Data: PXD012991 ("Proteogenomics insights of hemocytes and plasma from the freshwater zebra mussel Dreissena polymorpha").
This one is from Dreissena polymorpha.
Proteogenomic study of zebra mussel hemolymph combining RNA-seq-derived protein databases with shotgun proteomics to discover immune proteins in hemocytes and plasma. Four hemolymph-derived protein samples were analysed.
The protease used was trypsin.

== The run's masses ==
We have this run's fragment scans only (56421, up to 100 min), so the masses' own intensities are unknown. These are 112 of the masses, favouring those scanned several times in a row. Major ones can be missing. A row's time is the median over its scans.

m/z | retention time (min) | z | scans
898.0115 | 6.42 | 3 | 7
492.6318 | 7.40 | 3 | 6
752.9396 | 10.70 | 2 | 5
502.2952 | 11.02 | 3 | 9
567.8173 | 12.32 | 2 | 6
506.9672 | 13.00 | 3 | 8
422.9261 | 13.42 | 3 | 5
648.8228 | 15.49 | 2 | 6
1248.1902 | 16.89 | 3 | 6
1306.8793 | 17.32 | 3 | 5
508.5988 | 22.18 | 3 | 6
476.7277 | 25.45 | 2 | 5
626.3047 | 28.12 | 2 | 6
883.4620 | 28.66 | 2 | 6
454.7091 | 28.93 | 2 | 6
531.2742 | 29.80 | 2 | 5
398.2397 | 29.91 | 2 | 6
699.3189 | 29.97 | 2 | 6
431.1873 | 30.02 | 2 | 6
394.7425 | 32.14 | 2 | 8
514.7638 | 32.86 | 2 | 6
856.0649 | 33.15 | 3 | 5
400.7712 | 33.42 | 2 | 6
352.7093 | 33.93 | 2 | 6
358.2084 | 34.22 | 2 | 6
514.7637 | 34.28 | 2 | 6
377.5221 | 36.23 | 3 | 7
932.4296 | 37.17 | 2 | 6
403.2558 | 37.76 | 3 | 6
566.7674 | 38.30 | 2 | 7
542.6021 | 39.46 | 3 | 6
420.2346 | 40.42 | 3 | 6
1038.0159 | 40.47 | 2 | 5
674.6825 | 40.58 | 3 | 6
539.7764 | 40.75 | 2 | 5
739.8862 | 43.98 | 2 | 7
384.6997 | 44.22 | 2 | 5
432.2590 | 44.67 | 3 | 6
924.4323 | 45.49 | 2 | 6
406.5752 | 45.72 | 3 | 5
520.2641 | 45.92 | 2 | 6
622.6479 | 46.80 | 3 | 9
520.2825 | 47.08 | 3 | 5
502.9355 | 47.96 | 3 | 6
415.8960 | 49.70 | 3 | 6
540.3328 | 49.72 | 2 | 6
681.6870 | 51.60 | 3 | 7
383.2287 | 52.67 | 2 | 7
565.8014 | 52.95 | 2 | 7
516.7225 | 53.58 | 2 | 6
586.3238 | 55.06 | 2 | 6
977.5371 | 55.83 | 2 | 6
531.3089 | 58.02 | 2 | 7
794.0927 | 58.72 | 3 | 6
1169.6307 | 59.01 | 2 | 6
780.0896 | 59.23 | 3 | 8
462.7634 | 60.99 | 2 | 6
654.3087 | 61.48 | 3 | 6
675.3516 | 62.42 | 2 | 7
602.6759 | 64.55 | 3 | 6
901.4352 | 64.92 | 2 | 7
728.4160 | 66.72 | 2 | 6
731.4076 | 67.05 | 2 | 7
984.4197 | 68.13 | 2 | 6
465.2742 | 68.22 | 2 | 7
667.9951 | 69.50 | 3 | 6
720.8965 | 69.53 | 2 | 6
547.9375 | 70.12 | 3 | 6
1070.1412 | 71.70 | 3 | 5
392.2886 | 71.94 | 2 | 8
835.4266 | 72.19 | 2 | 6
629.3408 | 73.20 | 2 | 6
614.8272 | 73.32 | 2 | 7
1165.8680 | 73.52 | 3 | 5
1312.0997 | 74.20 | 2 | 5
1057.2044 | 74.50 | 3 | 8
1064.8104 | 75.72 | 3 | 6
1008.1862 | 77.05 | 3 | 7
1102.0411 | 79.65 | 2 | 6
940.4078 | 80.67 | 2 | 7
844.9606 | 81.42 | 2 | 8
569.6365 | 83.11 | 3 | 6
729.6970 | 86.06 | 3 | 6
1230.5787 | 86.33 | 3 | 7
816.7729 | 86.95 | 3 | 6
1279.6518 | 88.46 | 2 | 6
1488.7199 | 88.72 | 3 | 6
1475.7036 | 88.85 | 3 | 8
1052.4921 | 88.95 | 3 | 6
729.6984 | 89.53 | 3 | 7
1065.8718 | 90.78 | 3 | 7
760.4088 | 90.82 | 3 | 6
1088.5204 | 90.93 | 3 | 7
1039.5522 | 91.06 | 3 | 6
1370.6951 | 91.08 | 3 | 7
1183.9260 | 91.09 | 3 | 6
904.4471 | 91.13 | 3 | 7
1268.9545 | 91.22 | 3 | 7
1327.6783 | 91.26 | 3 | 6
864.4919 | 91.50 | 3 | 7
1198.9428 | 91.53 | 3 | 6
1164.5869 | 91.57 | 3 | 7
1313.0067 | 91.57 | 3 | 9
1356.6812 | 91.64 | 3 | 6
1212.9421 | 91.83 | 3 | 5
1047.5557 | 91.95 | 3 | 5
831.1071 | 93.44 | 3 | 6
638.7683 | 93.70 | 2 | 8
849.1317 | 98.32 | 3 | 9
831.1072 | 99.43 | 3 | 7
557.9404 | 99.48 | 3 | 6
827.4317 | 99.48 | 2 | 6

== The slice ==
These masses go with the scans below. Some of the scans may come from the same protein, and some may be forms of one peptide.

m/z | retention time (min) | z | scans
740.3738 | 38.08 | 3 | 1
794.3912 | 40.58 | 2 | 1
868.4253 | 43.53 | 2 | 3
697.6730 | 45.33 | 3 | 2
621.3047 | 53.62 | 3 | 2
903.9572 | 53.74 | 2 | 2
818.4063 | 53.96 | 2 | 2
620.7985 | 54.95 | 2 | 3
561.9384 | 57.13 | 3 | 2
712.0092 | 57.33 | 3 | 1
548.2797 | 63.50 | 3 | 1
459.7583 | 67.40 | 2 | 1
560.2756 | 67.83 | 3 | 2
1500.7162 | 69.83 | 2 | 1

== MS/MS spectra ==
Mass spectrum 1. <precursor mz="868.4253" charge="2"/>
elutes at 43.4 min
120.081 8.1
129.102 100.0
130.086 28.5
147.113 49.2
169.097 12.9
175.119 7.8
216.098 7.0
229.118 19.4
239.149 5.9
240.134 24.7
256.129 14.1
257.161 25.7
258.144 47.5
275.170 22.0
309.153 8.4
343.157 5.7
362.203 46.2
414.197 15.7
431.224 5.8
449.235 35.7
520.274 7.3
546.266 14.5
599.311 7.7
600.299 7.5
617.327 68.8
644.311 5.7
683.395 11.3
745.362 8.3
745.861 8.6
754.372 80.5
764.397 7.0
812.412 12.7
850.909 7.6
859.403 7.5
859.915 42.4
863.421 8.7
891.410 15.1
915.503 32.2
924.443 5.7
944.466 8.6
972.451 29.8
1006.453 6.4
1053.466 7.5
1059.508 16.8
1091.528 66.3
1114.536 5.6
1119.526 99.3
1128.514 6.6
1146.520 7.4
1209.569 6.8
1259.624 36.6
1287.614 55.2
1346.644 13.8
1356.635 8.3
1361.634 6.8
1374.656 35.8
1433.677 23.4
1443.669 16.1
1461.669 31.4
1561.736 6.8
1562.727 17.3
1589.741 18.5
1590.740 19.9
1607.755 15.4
Peak assignments:
- 120.081: imm. F
- 129.102: y1-H2O
- 130.086: y1-NH3
- 147.113: y1
- 169.097: int(PA)
- 216.098: int(SQ)
- 229.118: b2
- 256.129: int(PAS)
- 257.161: y2-H2O
- 258.144: y2-NH3
- 275.170: y2
- 362.203: y3
- 414.197: b4
- 431.224: y4-H2O
- 449.235: y4
- 520.274: y5
- 599.311: y6-H2O
- 600.299: y6-NH3
- 617.327: y6
- 644.311: b11²⁺
- 745.362: y13-H2O²⁺
- 745.861: y13-NH3²⁺
- 754.372: y13²⁺
- 764.397: y7
- 859.915: precursor-NH3²⁺
- 944.466: a8
- 972.451: b8
- 1053.466: y9
- 1091.528: a9
- 1119.526: b9
- 1209.569: y10
- 1259.624: a11
- 1287.614: b11
- 1346.644: a12
- 1356.635: b12-H2O
- 1374.656: b12
- 1433.677: a13
- 1443.669: b13-H2O
- 1461.669: b13
- 1561.736: a14
- 1589.741: b14
- 1590.740: b14 isotope
Plausible peptides:
- LDANIREC(+57.02)FPASSQK (0.99)
From: Uncharacterized protein (DPMN_101509, A0A9D4R964)

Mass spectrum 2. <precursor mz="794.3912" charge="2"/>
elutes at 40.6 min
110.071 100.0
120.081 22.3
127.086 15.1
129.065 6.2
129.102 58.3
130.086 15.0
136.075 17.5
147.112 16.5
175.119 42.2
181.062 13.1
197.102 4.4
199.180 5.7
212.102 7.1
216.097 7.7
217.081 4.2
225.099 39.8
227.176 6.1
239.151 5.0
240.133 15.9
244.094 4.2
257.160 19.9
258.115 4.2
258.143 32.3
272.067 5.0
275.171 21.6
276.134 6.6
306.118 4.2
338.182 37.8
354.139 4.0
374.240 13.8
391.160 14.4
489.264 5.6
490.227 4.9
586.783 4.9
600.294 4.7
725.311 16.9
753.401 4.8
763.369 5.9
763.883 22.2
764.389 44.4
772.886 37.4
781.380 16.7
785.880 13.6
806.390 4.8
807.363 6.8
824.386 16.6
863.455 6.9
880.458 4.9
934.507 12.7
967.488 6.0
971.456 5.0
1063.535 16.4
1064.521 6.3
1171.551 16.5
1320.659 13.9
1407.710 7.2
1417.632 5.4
Peak assignments:
- 110.071: imm. H
- 120.081: imm. F
- 129.102: y1-H2O
- 130.086: y1-NH3
- 147.112: y1
- 197.102: a2
- 217.081: int(SE)
- 225.099: b2
- 257.160: y2-H2O
- 258.143: y2-NH3
- 275.171: y2
- 276.134: int(FQ)
- 354.139: b3
- 374.240: y3
- 391.160: int(FQD)
- 489.264: y4
- 490.227: int(VFQD)
- 600.294: y5-NH3
- 725.311: b6
- 764.389: y6
- 785.880: precursor-NH3²⁺
- 807.363: b7-NH3
- 824.386: b7
- 863.455: y7
- 934.507: y8
- 971.456: b8
- 1063.535: y9
Plausible peptides:
- HSEK(+43.01)EAVFQDVQK (0.90)
From: Uncharacterized protein (DPMN_101509, A0A9D4R964)

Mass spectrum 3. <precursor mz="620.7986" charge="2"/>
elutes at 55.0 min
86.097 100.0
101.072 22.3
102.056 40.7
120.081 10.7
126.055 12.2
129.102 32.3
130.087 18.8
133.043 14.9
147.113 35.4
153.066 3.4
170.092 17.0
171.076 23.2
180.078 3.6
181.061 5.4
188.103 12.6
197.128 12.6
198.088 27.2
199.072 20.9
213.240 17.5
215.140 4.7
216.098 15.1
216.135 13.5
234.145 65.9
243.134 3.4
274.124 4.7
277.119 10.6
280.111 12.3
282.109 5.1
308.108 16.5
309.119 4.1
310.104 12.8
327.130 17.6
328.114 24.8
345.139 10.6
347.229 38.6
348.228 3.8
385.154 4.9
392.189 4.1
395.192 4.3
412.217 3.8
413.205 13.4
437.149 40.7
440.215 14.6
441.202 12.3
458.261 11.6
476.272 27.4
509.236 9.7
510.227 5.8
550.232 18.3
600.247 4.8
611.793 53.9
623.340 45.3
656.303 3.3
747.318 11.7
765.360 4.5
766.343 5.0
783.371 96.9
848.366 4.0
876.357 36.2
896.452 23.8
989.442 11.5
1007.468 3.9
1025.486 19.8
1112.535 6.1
Peak assignments:
- 86.097: imm. L/I
- 101.072: a1
- 102.056: imm. E
- 120.081: imm. F
- 129.102: y1-H2O
- 130.087: y1-NH3
- 133.043: imm. C(cam)
- 147.113: y1
- 188.103: a2
- 198.088: b2-H2O
- 199.072: b2-NH3
- 215.140: int(EI-CO)
- 216.098: b2
- 216.135: y2-H2O
- 234.145: y2
- 243.134: int(EI)
- 274.124: int(IC(+57.02))
- 277.119: int(FE)
- 280.111: int(C(+57.02)F-CO)
- 308.108: int(C(+57.02)F)
- 327.130: b3-H2O
- 328.114: b3-NH3
- 345.139: b3
- 347.229: y3
- 392.189: y6²⁺
- 437.149: int(C(+57.02)FE)
- 440.215: b4-H2O
- 441.202: b4-NH3
- 458.261: y4-H2O
- 476.272: y4
- 550.232: int(EIC(+57.02)F)
- 600.247: b5-H2O
- 611.793: precursor-H2O²⁺
- 623.340: y5
- 747.318: b6-H2O
- 765.360: y6-H2O
- 766.343: y6-NH3
- 783.371: y6
- 876.357: b7-H2O
- 896.452: y7
- 989.442: b8-H2O
- 1112.535: y9
Plausible peptides:
- QSEIC(+57.02)FELSK (0.99)
From: Uncharacterized protein (DPMN_101509, A0A9D4R964)

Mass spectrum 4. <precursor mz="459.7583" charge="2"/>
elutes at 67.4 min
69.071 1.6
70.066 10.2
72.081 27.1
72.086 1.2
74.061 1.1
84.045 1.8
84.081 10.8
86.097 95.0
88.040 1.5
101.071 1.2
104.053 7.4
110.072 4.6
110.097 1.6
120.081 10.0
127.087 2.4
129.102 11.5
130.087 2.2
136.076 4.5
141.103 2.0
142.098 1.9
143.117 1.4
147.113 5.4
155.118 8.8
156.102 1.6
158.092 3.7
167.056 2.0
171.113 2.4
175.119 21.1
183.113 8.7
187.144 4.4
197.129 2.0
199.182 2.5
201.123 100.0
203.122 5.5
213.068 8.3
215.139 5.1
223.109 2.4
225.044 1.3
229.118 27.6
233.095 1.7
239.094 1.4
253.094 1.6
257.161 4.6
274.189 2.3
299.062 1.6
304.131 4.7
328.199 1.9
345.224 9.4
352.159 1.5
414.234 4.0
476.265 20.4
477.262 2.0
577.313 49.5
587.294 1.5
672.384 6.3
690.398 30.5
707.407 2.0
Peak assignments:
- 72.081: imm. V
- 74.061: imm. T
- 86.097: imm. L/I
- 88.040: a1
- 104.053: imm. M
- 143.117: int(AV-CO)
- 158.092: y1-NH3
- 171.113: int(AV)
- 175.119: y1
- 187.144: int(LT-CO)
- 197.129: int(LT-H2O)
- 201.123: a2
- 215.139: int(LT)
- 229.118: b2
- 233.095: int(TM)
- 257.161: y2-NH3
- 274.189: y2
- 304.131: int(TMA)
- 328.199: y3-NH3
- 345.224: y3
- 476.265: y4
- 577.313: y5
- 672.384: y6-H2O
- 690.398: y6
Plausible peptides:
- DLLTMAVR (0.99)
From: Asparagine synthetase [glutamine-hydrolyzing] (DPMN_014774, A0A9D4NBL2)

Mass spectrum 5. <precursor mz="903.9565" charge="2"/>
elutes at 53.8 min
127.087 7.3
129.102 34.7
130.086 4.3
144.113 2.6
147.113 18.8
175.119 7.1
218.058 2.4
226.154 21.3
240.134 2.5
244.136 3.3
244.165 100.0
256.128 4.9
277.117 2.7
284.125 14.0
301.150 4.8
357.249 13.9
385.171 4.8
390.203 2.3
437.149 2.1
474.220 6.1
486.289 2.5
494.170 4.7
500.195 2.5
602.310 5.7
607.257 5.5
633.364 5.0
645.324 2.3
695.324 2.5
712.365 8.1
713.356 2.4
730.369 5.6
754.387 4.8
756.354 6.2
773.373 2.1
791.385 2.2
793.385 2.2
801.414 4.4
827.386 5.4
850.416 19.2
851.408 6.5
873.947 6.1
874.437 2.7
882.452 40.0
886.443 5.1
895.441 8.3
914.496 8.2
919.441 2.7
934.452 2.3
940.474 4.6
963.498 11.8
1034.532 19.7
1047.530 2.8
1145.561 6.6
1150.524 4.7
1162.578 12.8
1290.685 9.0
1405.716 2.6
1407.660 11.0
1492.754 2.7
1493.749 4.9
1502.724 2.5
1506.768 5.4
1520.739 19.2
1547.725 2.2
Peak assignments:
- 129.102: y1-H2O
- 130.086: y1-NH3
- 144.113: a1
- 147.113: y1
- 218.058: int(GC(+57.02))
- 226.154: y2-H2O
- 244.165: y2
- 277.117: int(FE)
- 284.125: b2-NH3
- 301.150: b2
- 357.249: y3
- 385.171: b3-NH3
- 390.203: int(FEL)
- 437.149: int(C(+57.02)FE)
- 474.220: int(ETDK)
- 486.289: y4
- 494.170: int(GC(+57.02)FE)
- 500.195: b4-NH3
- 633.364: y5
- 645.324: b5
- 756.354: b6-NH3
- 773.373: b6
- 793.385: y6
- 827.386: b7-NH3
- 850.416: y7
- 895.441: precursor-NH3²⁺
- 940.474: b8-NH3
- 963.498: y8
- 1034.532: y9
- 1145.561: y10-NH3
- 1162.578: y10
- 1290.685: y11
- 1405.716: y12
- 1506.768: y13
Plausible peptides:
- K(+43.01)ETDKQALGC(+57.02)FELPK (0.70)
- (+43.01)-KETDKQALGC(+57.02)FELPK (0.20)
The site of the modification is ambiguous.
From: Uncharacterized protein (DPMN_101509, A0A9D4R964)

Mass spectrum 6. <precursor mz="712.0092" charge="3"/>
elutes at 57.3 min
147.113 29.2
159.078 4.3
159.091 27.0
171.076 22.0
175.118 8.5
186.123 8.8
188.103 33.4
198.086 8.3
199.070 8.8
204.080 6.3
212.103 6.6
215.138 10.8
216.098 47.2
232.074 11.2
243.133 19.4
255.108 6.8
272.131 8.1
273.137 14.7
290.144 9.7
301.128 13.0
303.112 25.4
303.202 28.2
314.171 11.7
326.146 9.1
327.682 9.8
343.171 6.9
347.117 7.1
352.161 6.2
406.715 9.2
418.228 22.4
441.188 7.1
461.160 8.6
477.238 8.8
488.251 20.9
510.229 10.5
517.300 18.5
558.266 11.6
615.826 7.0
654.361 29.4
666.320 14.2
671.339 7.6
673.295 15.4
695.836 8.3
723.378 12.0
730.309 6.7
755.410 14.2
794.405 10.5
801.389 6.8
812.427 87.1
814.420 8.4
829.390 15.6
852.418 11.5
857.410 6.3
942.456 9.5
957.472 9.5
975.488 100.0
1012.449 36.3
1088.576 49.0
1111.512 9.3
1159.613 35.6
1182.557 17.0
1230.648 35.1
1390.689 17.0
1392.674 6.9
Peak assignments:
- 147.113: y1
- 159.078: int(TG)
- 159.091: imm. W
- 188.103: a2
- 198.086: b2-H2O
- 199.070: b2-NH3
- 204.080: int(C(+57.02)A-CO)
- 216.098: b2
- 232.074: int(C(+57.02)A)
- 255.108: b3-H2O
- 273.137: int(NW-CO)
- 301.128: int(NW)
- 303.112: int(C(+57.02)AA)
- 303.202: y3
- 327.682: y6²⁺
- 343.171: int(GK(+43.01)N)
- 347.117: int(WC(+57.02))
- 352.161: int(HVD)
- 406.715: y8²⁺
- 418.228: y4
- 461.160: int(NWC(+57.02))
- 488.251: y9²⁺
- 517.300: y5
- 558.266: b5
- 615.826: y12²⁺
- 654.361: y6
- 695.836: y13²⁺
- 755.410: y7
- 794.405: y8-H2O
- 812.427: y8
- 957.472: y9-H2O
- 975.488: y9
- 1088.576: y10
- 1159.613: y11
- 1230.648: y12
- 1390.689: y13
Plausible peptides:
- NTGK(+43.01)NWC(+57.02)AALYGTHVDGVK (0.90)
From: Uncharacterized protein (DPMN_101509, A0A9D4R964)

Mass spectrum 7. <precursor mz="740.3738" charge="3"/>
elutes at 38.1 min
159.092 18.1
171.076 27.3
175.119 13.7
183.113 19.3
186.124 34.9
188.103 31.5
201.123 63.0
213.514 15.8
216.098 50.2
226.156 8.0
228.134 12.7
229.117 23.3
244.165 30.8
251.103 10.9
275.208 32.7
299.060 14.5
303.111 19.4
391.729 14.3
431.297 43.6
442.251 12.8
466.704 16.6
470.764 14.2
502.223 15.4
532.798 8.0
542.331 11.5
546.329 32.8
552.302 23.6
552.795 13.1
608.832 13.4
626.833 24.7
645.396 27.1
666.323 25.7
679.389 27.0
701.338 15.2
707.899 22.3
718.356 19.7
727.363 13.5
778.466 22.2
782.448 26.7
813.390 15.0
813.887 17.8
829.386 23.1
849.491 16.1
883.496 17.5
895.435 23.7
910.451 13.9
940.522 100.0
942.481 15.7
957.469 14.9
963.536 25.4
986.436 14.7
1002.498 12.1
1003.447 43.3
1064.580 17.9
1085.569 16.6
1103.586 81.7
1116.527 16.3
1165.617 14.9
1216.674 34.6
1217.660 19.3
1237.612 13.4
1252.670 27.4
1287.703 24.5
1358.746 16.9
Peak assignments:
- 159.092: imm. W
- 186.124: int(GK)
- 188.103: a2
- 216.098: b2
- 275.208: y2
- 303.111: int(C(+57.02)AA)
- 391.729: y7²⁺
- 431.297: y4
- 442.251: y8²⁺
- 466.704: b8²⁺
- 470.764: y9²⁺
- 502.223: b9²⁺
- 546.329: y5
- 552.302: y10²⁺
- 608.832: y11²⁺
- 645.396: y6
- 701.338: b6
- 782.448: y7
- 883.496: y8
- 940.522: y9
- 1002.498: y18²⁺
- 1003.447: b9
- 1085.569: y10-H2O
- 1103.586: y10
- 1116.527: b10
- 1216.674: y11
- 1287.703: y12
- 1358.746: y13
Plausible peptides:
- NTGKNWC(+57.02)AALYGTHVDGVKK (0.99)
From: Uncharacterized protein (DPMN_101509, A0A9D4R964)

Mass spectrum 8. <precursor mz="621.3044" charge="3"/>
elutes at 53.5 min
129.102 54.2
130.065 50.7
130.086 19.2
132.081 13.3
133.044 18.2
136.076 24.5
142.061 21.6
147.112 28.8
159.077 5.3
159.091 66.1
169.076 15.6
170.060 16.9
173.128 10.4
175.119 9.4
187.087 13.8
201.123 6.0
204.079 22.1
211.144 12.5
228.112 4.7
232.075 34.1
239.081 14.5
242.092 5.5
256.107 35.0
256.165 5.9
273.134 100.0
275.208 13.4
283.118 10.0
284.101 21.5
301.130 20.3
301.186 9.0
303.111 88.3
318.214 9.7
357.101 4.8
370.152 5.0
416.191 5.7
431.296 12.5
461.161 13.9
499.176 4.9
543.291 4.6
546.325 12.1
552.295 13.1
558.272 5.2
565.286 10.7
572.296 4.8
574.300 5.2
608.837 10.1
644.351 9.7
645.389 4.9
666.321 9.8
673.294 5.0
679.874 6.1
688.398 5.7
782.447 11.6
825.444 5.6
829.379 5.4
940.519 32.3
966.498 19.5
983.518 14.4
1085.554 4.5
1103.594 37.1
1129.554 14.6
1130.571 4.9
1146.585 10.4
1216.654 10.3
Peak assignments: none made
Plausible peptides: not identified

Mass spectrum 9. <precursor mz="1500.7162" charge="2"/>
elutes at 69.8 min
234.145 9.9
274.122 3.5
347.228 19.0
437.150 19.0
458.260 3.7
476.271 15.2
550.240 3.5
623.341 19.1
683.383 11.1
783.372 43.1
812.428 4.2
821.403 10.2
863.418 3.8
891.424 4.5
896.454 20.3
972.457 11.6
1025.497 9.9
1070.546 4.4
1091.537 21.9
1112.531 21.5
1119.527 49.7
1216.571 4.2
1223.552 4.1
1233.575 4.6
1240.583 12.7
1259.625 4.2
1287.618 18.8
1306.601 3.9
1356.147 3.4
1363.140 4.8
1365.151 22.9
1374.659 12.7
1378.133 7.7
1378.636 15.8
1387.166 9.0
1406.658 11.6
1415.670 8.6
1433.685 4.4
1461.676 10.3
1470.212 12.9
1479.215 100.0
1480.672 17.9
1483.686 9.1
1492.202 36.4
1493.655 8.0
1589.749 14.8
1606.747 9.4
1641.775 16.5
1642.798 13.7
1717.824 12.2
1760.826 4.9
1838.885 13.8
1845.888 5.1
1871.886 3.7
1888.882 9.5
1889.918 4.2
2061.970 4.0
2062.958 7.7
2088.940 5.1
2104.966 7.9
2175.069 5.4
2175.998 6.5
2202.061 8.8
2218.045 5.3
Compared with scan 1, the neutral mass is about 1264.58 Da heavier. Shared peaks include scan 1's b8, b9, b11, b12, b13 and b14.
Peak assignments:
- 234.145: y2
- 274.122: int(IC(+57.02))
- 347.228: y3
- 437.150: int(EC(+57.02)F)
- 458.260: y4-H2O
- 476.271: y4
- 623.341: y5
- 683.383: b6
- 783.372: y6
- 812.428: b7
- 896.454: y7
- 972.457: b8
- 1025.497: y8
- 1091.537: a9
- 1112.531: y9
- 1119.527: b9
- 1216.571: b10
- 1223.552: y10-NH3
- 1240.583: y10
- 1259.625: a11
- 1287.618: b11
- 1374.659: b12
- 1378.133: y23-NH3²⁺
- 1378.636: y23-NH3²⁺ isotope
- 1433.685: a13
- 1461.676: b13
- 1492.202: precursor-NH3²⁺
- 1589.749: b14
- 1760.826: b15
- 1871.886: b16-NH3
- 1888.882: b16
- 2104.966: b18
- 2218.045: b19
Plausible peptides:
- LDANIREC(+57.02)FPASSQK(+43.01)QSEIC(+57.02)FELSK (0.90)
From: Uncharacterized protein (DPMN_101509, A0A9D4R964)

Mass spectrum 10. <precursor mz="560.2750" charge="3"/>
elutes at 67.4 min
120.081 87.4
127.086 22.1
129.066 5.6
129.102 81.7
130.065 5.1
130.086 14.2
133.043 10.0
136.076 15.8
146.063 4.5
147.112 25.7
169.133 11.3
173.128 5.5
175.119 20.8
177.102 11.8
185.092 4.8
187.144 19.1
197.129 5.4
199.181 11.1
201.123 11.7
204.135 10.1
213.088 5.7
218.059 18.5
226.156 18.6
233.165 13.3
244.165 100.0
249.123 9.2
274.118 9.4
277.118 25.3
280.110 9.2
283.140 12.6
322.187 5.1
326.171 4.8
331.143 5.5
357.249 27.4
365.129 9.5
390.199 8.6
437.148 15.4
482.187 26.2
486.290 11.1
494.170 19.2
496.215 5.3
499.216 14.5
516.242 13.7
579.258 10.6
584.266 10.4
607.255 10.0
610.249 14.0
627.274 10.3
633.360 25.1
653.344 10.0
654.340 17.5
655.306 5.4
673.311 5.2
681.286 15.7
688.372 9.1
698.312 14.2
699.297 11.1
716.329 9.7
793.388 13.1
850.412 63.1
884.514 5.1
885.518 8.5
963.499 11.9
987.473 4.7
Peak assignments:
- 120.081: imm. F
- 129.102: y1-H2O
- 130.086: y1-NH3
- 133.043: imm. C(cam)
- 147.112: y1
- 213.088: b2-H2O
- 218.059: int(GC(+57.02))
- 226.156: y2-H2O
- 244.165: y2
- 249.123: int(FE-CO)
- 277.118: int(FE)
- 331.143: int(LGC(+57.02))
- 357.249: y3
- 365.129: int(GC(+57.02)F)
- 390.199: int(FEL)
- 437.148: int(C(+57.02)FE)
- 486.290: y4
- 494.170: int(GC(+57.02)FE)
- 499.216: b4-H2O
- 516.242: int(TDK(+43.01)Q)
- 627.274: b5-H2O
- 633.360: y5
- 698.312: b6-H2O
- 699.297: b6-NH3
- 793.388: y6
- 850.412: y7
- 963.499: y8
Plausible peptides:
- ETDK(+43.01)QALGC(+57.02)FELPK (0.85)
From: Uncharacterized protein (DPMN_101509, A0A9D4R964)

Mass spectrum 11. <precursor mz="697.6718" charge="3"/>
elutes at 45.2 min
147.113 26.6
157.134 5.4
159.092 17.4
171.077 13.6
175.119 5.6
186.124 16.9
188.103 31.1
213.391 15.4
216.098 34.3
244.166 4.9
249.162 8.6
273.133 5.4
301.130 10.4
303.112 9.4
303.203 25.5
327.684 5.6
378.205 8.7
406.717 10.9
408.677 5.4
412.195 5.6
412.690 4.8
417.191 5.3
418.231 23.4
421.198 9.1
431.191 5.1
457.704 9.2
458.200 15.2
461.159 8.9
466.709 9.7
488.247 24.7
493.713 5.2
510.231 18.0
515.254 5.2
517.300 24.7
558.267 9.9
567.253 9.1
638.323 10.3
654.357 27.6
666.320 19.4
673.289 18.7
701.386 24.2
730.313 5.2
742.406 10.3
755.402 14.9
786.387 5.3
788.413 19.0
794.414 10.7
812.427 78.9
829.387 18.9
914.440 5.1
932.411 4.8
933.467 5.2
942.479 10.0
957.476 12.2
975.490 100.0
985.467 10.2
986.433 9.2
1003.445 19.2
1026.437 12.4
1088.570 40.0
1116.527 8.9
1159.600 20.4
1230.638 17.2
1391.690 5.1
Compared with scan 6, the neutral mass is about 43.01 Da lighter. The peaks in common include scan 6's y7, y8, y8²⁺, y9, y9²⁺, y10, y11 and y12. Moved by the same mass: scan 6's b5 to 515.254.
Peak assignments:
- 147.113: y1
- 159.092: imm. W
- 186.124: int(GK)
- 188.103: a2
- 216.098: b2
- 273.133: int(NW-CO)
- 301.130: int(NW)
- 303.112: int(C(+57.02)AA)
- 303.203: y3
- 327.684: y6²⁺
- 378.205: y7²⁺
- 406.717: y8²⁺
- 418.231: y4
- 431.191: b7²⁺
- 457.704: b8-H2O²⁺
- 458.200: b8-NH3²⁺
- 461.159: int(NWC(+57.02))
- 466.709: b8²⁺
- 488.247: y9²⁺
- 493.713: b9-NH3²⁺
- 515.254: b5
- 517.300: y5
- 654.357: y6
- 755.402: y7
- 794.414: y8-H2O
- 812.427: y8
- 932.411: b8
- 957.476: y9-H2O
- 975.490: y9
- 1003.445: b9
- 1088.570: y10
- 1116.527: b10
- 1159.600: y11
- 1230.638: y12
Plausible peptides:
- NTGKNWC(+57.02)AALYGTHVDGVK (0.99)
From: Uncharacterized protein (DPMN_101509, A0A9D4R964)

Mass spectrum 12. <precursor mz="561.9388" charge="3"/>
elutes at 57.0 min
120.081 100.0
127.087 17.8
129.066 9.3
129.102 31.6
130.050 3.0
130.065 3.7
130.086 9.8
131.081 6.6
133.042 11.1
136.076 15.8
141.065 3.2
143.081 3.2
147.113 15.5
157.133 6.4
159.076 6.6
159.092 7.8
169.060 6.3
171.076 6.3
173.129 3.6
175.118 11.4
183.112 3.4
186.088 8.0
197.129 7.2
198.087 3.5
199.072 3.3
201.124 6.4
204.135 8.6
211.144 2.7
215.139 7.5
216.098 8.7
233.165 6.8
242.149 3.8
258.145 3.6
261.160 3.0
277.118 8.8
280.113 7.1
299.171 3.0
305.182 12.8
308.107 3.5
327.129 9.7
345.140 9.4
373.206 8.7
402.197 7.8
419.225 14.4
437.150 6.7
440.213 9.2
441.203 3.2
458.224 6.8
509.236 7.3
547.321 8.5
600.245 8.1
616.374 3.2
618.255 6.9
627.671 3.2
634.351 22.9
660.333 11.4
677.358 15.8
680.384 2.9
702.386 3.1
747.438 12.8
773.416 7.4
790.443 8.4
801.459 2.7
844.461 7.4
Against scan 3, the neutral mass is about 443.21 Da heavier. Shared peaks include that scan's b2, b3 and y1. Shifted by that mass: scan 3's y2 to 677.358 (y6 here), y3 to 790.443 (y7 here).
Peak assignments:
- 120.081: imm. F
- 129.102: y1-H2O
- 130.086: y1-NH3
- 131.081: int(TG-CO)
- 133.042: imm. C(cam)
- 141.065: int(TG-H2O)
- 147.113: y1
- 159.076: int(TG)
- 173.129: int(LS-CO)
- 183.112: int(LS-H2O)
- 198.087: b2-H2O
- 199.072: b2-NH3
- 201.124: int(LS)
- 204.135: y2
- 216.098: b2
- 277.118: int(FE)
- 280.113: int(C(+57.02)F-CO)
- 305.182: y3
- 308.107: int(C(+57.02)F)
- 327.129: b3-H2O
- 345.140: b3
- 402.197: y4-NH3
- 419.225: y4
- 437.150: int(C(+57.02)FE)
- 440.213: b4-H2O
- 458.224: b4
- 600.245: b5-H2O
- 618.255: b5
- 660.333: y6-NH3
- 677.358: y6
- 773.416: y7-NH3
- 790.443: y7
Plausible peptides:
- QSEIC(+57.02)FELSK(+43.01)NTGK (0.90)
From: Uncharacterized protein (DPMN_101509, A0A9D4R964)

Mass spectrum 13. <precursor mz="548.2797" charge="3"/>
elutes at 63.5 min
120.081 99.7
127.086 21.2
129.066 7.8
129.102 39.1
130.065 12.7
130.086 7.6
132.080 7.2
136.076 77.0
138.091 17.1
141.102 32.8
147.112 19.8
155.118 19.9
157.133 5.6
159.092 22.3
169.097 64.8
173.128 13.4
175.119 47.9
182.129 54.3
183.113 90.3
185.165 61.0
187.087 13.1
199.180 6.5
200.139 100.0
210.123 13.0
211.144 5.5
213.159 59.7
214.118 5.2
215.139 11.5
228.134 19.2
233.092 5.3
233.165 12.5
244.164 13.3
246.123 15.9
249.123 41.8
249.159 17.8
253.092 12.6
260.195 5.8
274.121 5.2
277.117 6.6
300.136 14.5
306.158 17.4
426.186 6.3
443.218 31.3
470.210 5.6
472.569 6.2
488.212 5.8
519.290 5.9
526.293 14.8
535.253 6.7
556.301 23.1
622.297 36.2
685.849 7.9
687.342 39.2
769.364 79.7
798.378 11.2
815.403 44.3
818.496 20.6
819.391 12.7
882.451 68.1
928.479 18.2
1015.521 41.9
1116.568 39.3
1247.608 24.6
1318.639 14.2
Peak assignments:
- 175.119: y1
- 200.139: a2
- 210.123: b2-H2O
- 228.134: b2
- 300.136: int(PAM)
- 306.158: y2
- 426.186: y3-NH3
- 443.218: y3
- 472.569: y12³⁺
- 556.301: y4
- 687.342: y5
- 798.378: y6-NH3
- 815.403: y6
- 928.479: y7
- 1015.521: y8
- 1116.568: y9
- 1247.608: y10
- 1318.639: y11
Plausible peptides:
- QVPAMTSLQMLHMR (0.99)
From: Uncharacterized protein (DPMN_035118, A0A9D4RLL0)

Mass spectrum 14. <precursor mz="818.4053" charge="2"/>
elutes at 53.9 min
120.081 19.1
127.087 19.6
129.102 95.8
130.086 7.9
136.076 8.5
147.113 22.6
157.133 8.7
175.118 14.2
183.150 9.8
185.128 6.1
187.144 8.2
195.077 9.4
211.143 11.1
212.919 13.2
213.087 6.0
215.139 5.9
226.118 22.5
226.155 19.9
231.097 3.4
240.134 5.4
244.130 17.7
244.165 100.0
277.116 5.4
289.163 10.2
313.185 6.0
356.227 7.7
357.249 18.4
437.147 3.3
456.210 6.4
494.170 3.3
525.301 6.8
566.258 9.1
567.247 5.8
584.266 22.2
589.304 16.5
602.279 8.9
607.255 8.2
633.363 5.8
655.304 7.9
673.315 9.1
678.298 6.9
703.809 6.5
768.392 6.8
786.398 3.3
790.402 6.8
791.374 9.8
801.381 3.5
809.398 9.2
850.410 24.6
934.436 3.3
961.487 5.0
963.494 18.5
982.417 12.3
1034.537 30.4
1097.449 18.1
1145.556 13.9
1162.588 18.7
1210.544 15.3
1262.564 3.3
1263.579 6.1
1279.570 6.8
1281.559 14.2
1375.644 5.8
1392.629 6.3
Against scan 10, the neutral mass is about 43.01 Da lighter. Recurring here: scan 10's y1, y2, y3, y5, y7 and y8.
Peak assignments:
- 120.081: imm. F
- 129.102: y1-H2O
- 130.086: y1-NH3
- 147.113: y1
- 157.133: int(AL-CO)
- 183.150: int(LP-CO)
- 185.128: int(AL)
- 211.143: int(LP)
- 213.087: b2-H2O
- 226.155: y2-H2O
- 231.097: b2
- 244.130: int(DK)
- 244.165: y2
- 277.116: int(FE)
- 313.185: int(QAL)
- 357.249: y3
- 437.147: int(C(+57.02)FE)
- 456.210: b4-H2O
- 494.170: int(GC(+57.02)FE)
- 567.247: b10-NH3²⁺
- 584.266: b5-H2O
- 602.279: b5
- 633.363: y5
- 655.304: b6-H2O
- 673.315: b6
- 768.392: b7-H2O
- 786.398: b7
- 809.398: precursor-H2O²⁺
- 850.410: y7
- 963.494: y8
- 1034.537: y9
- 1145.556: y10-NH3
- 1162.588: y10
- 1279.570: b11
- 1392.629: b12
Plausible peptides:
- ETDKQALGC(+57.02)FELPK (0.99)
From: Uncharacterized protein (DPMN_101509, A0A9D4R964)

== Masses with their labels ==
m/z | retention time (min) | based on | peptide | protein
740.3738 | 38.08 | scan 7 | NTGKNWC(+57.02)AALYGTHVDGVKK | Uncharacterized protein (A0A9D4R964)
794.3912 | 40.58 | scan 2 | HSEK(+43.01)EAVFQDVQK | Uncharacterized protein (A0A9D4R964)
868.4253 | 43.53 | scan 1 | LDANIREC(+57.02)FPASSQK | Uncharacterized protein (A0A9D4R964)
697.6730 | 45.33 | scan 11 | NTGKNWC(+57.02)AALYGTHVDGVK | Uncharacterized protein (A0A9D4R964)
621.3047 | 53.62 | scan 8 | unknown | -
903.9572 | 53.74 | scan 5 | K(+43.01)ETDKQALGC(+57.02)FELPK (site uncertain) | Uncharacterized protein (A0A9D4R964)
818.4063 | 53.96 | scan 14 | ETDKQALGC(+57.02)FELPK | Uncharacterized protein (A0A9D4R964)
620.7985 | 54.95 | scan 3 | QSEIC(+57.02)FELSK | Uncharacterized protein (A0A9D4R964)
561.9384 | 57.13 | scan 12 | QSEIC(+57.02)FELSK(+43.01)NTGK | Uncharacterized protein (A0A9D4R964)
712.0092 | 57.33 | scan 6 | NTGK(+43.01)NWC(+57.02)AALYGTHVDGVK | Uncharacterized protein (A0A9D4R964)
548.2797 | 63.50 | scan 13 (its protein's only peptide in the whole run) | QVPAMTSLQMLHMR | Uncharacterized protein (A0A9D4RLL0) (rests on one peptide)
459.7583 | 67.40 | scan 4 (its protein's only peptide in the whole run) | DLLTMAVR | Asparagine synthetase [glutamine-hydrolyzing] (A0A9D4NBL2) (rests on one peptide)
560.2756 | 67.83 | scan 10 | ETDK(+43.01)QALGC(+57.02)FELPK | Uncharacterized protein (A0A9D4R964)
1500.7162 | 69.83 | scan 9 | LDANIREC(+57.02)FPASSQK(+43.01)QSEIC(+57.02)FELSK | Uncharacterized protein (A0A9D4R964)

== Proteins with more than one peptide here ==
- Scans 1, 2, 3, 5, 6, 7, 9, 10, 11, 12 and 14: 9 peptides of Uncharacterized protein (DPMN_101509, A0A9D4R964). These scans cover residues 40-52 and 86-144 of its 144 residues.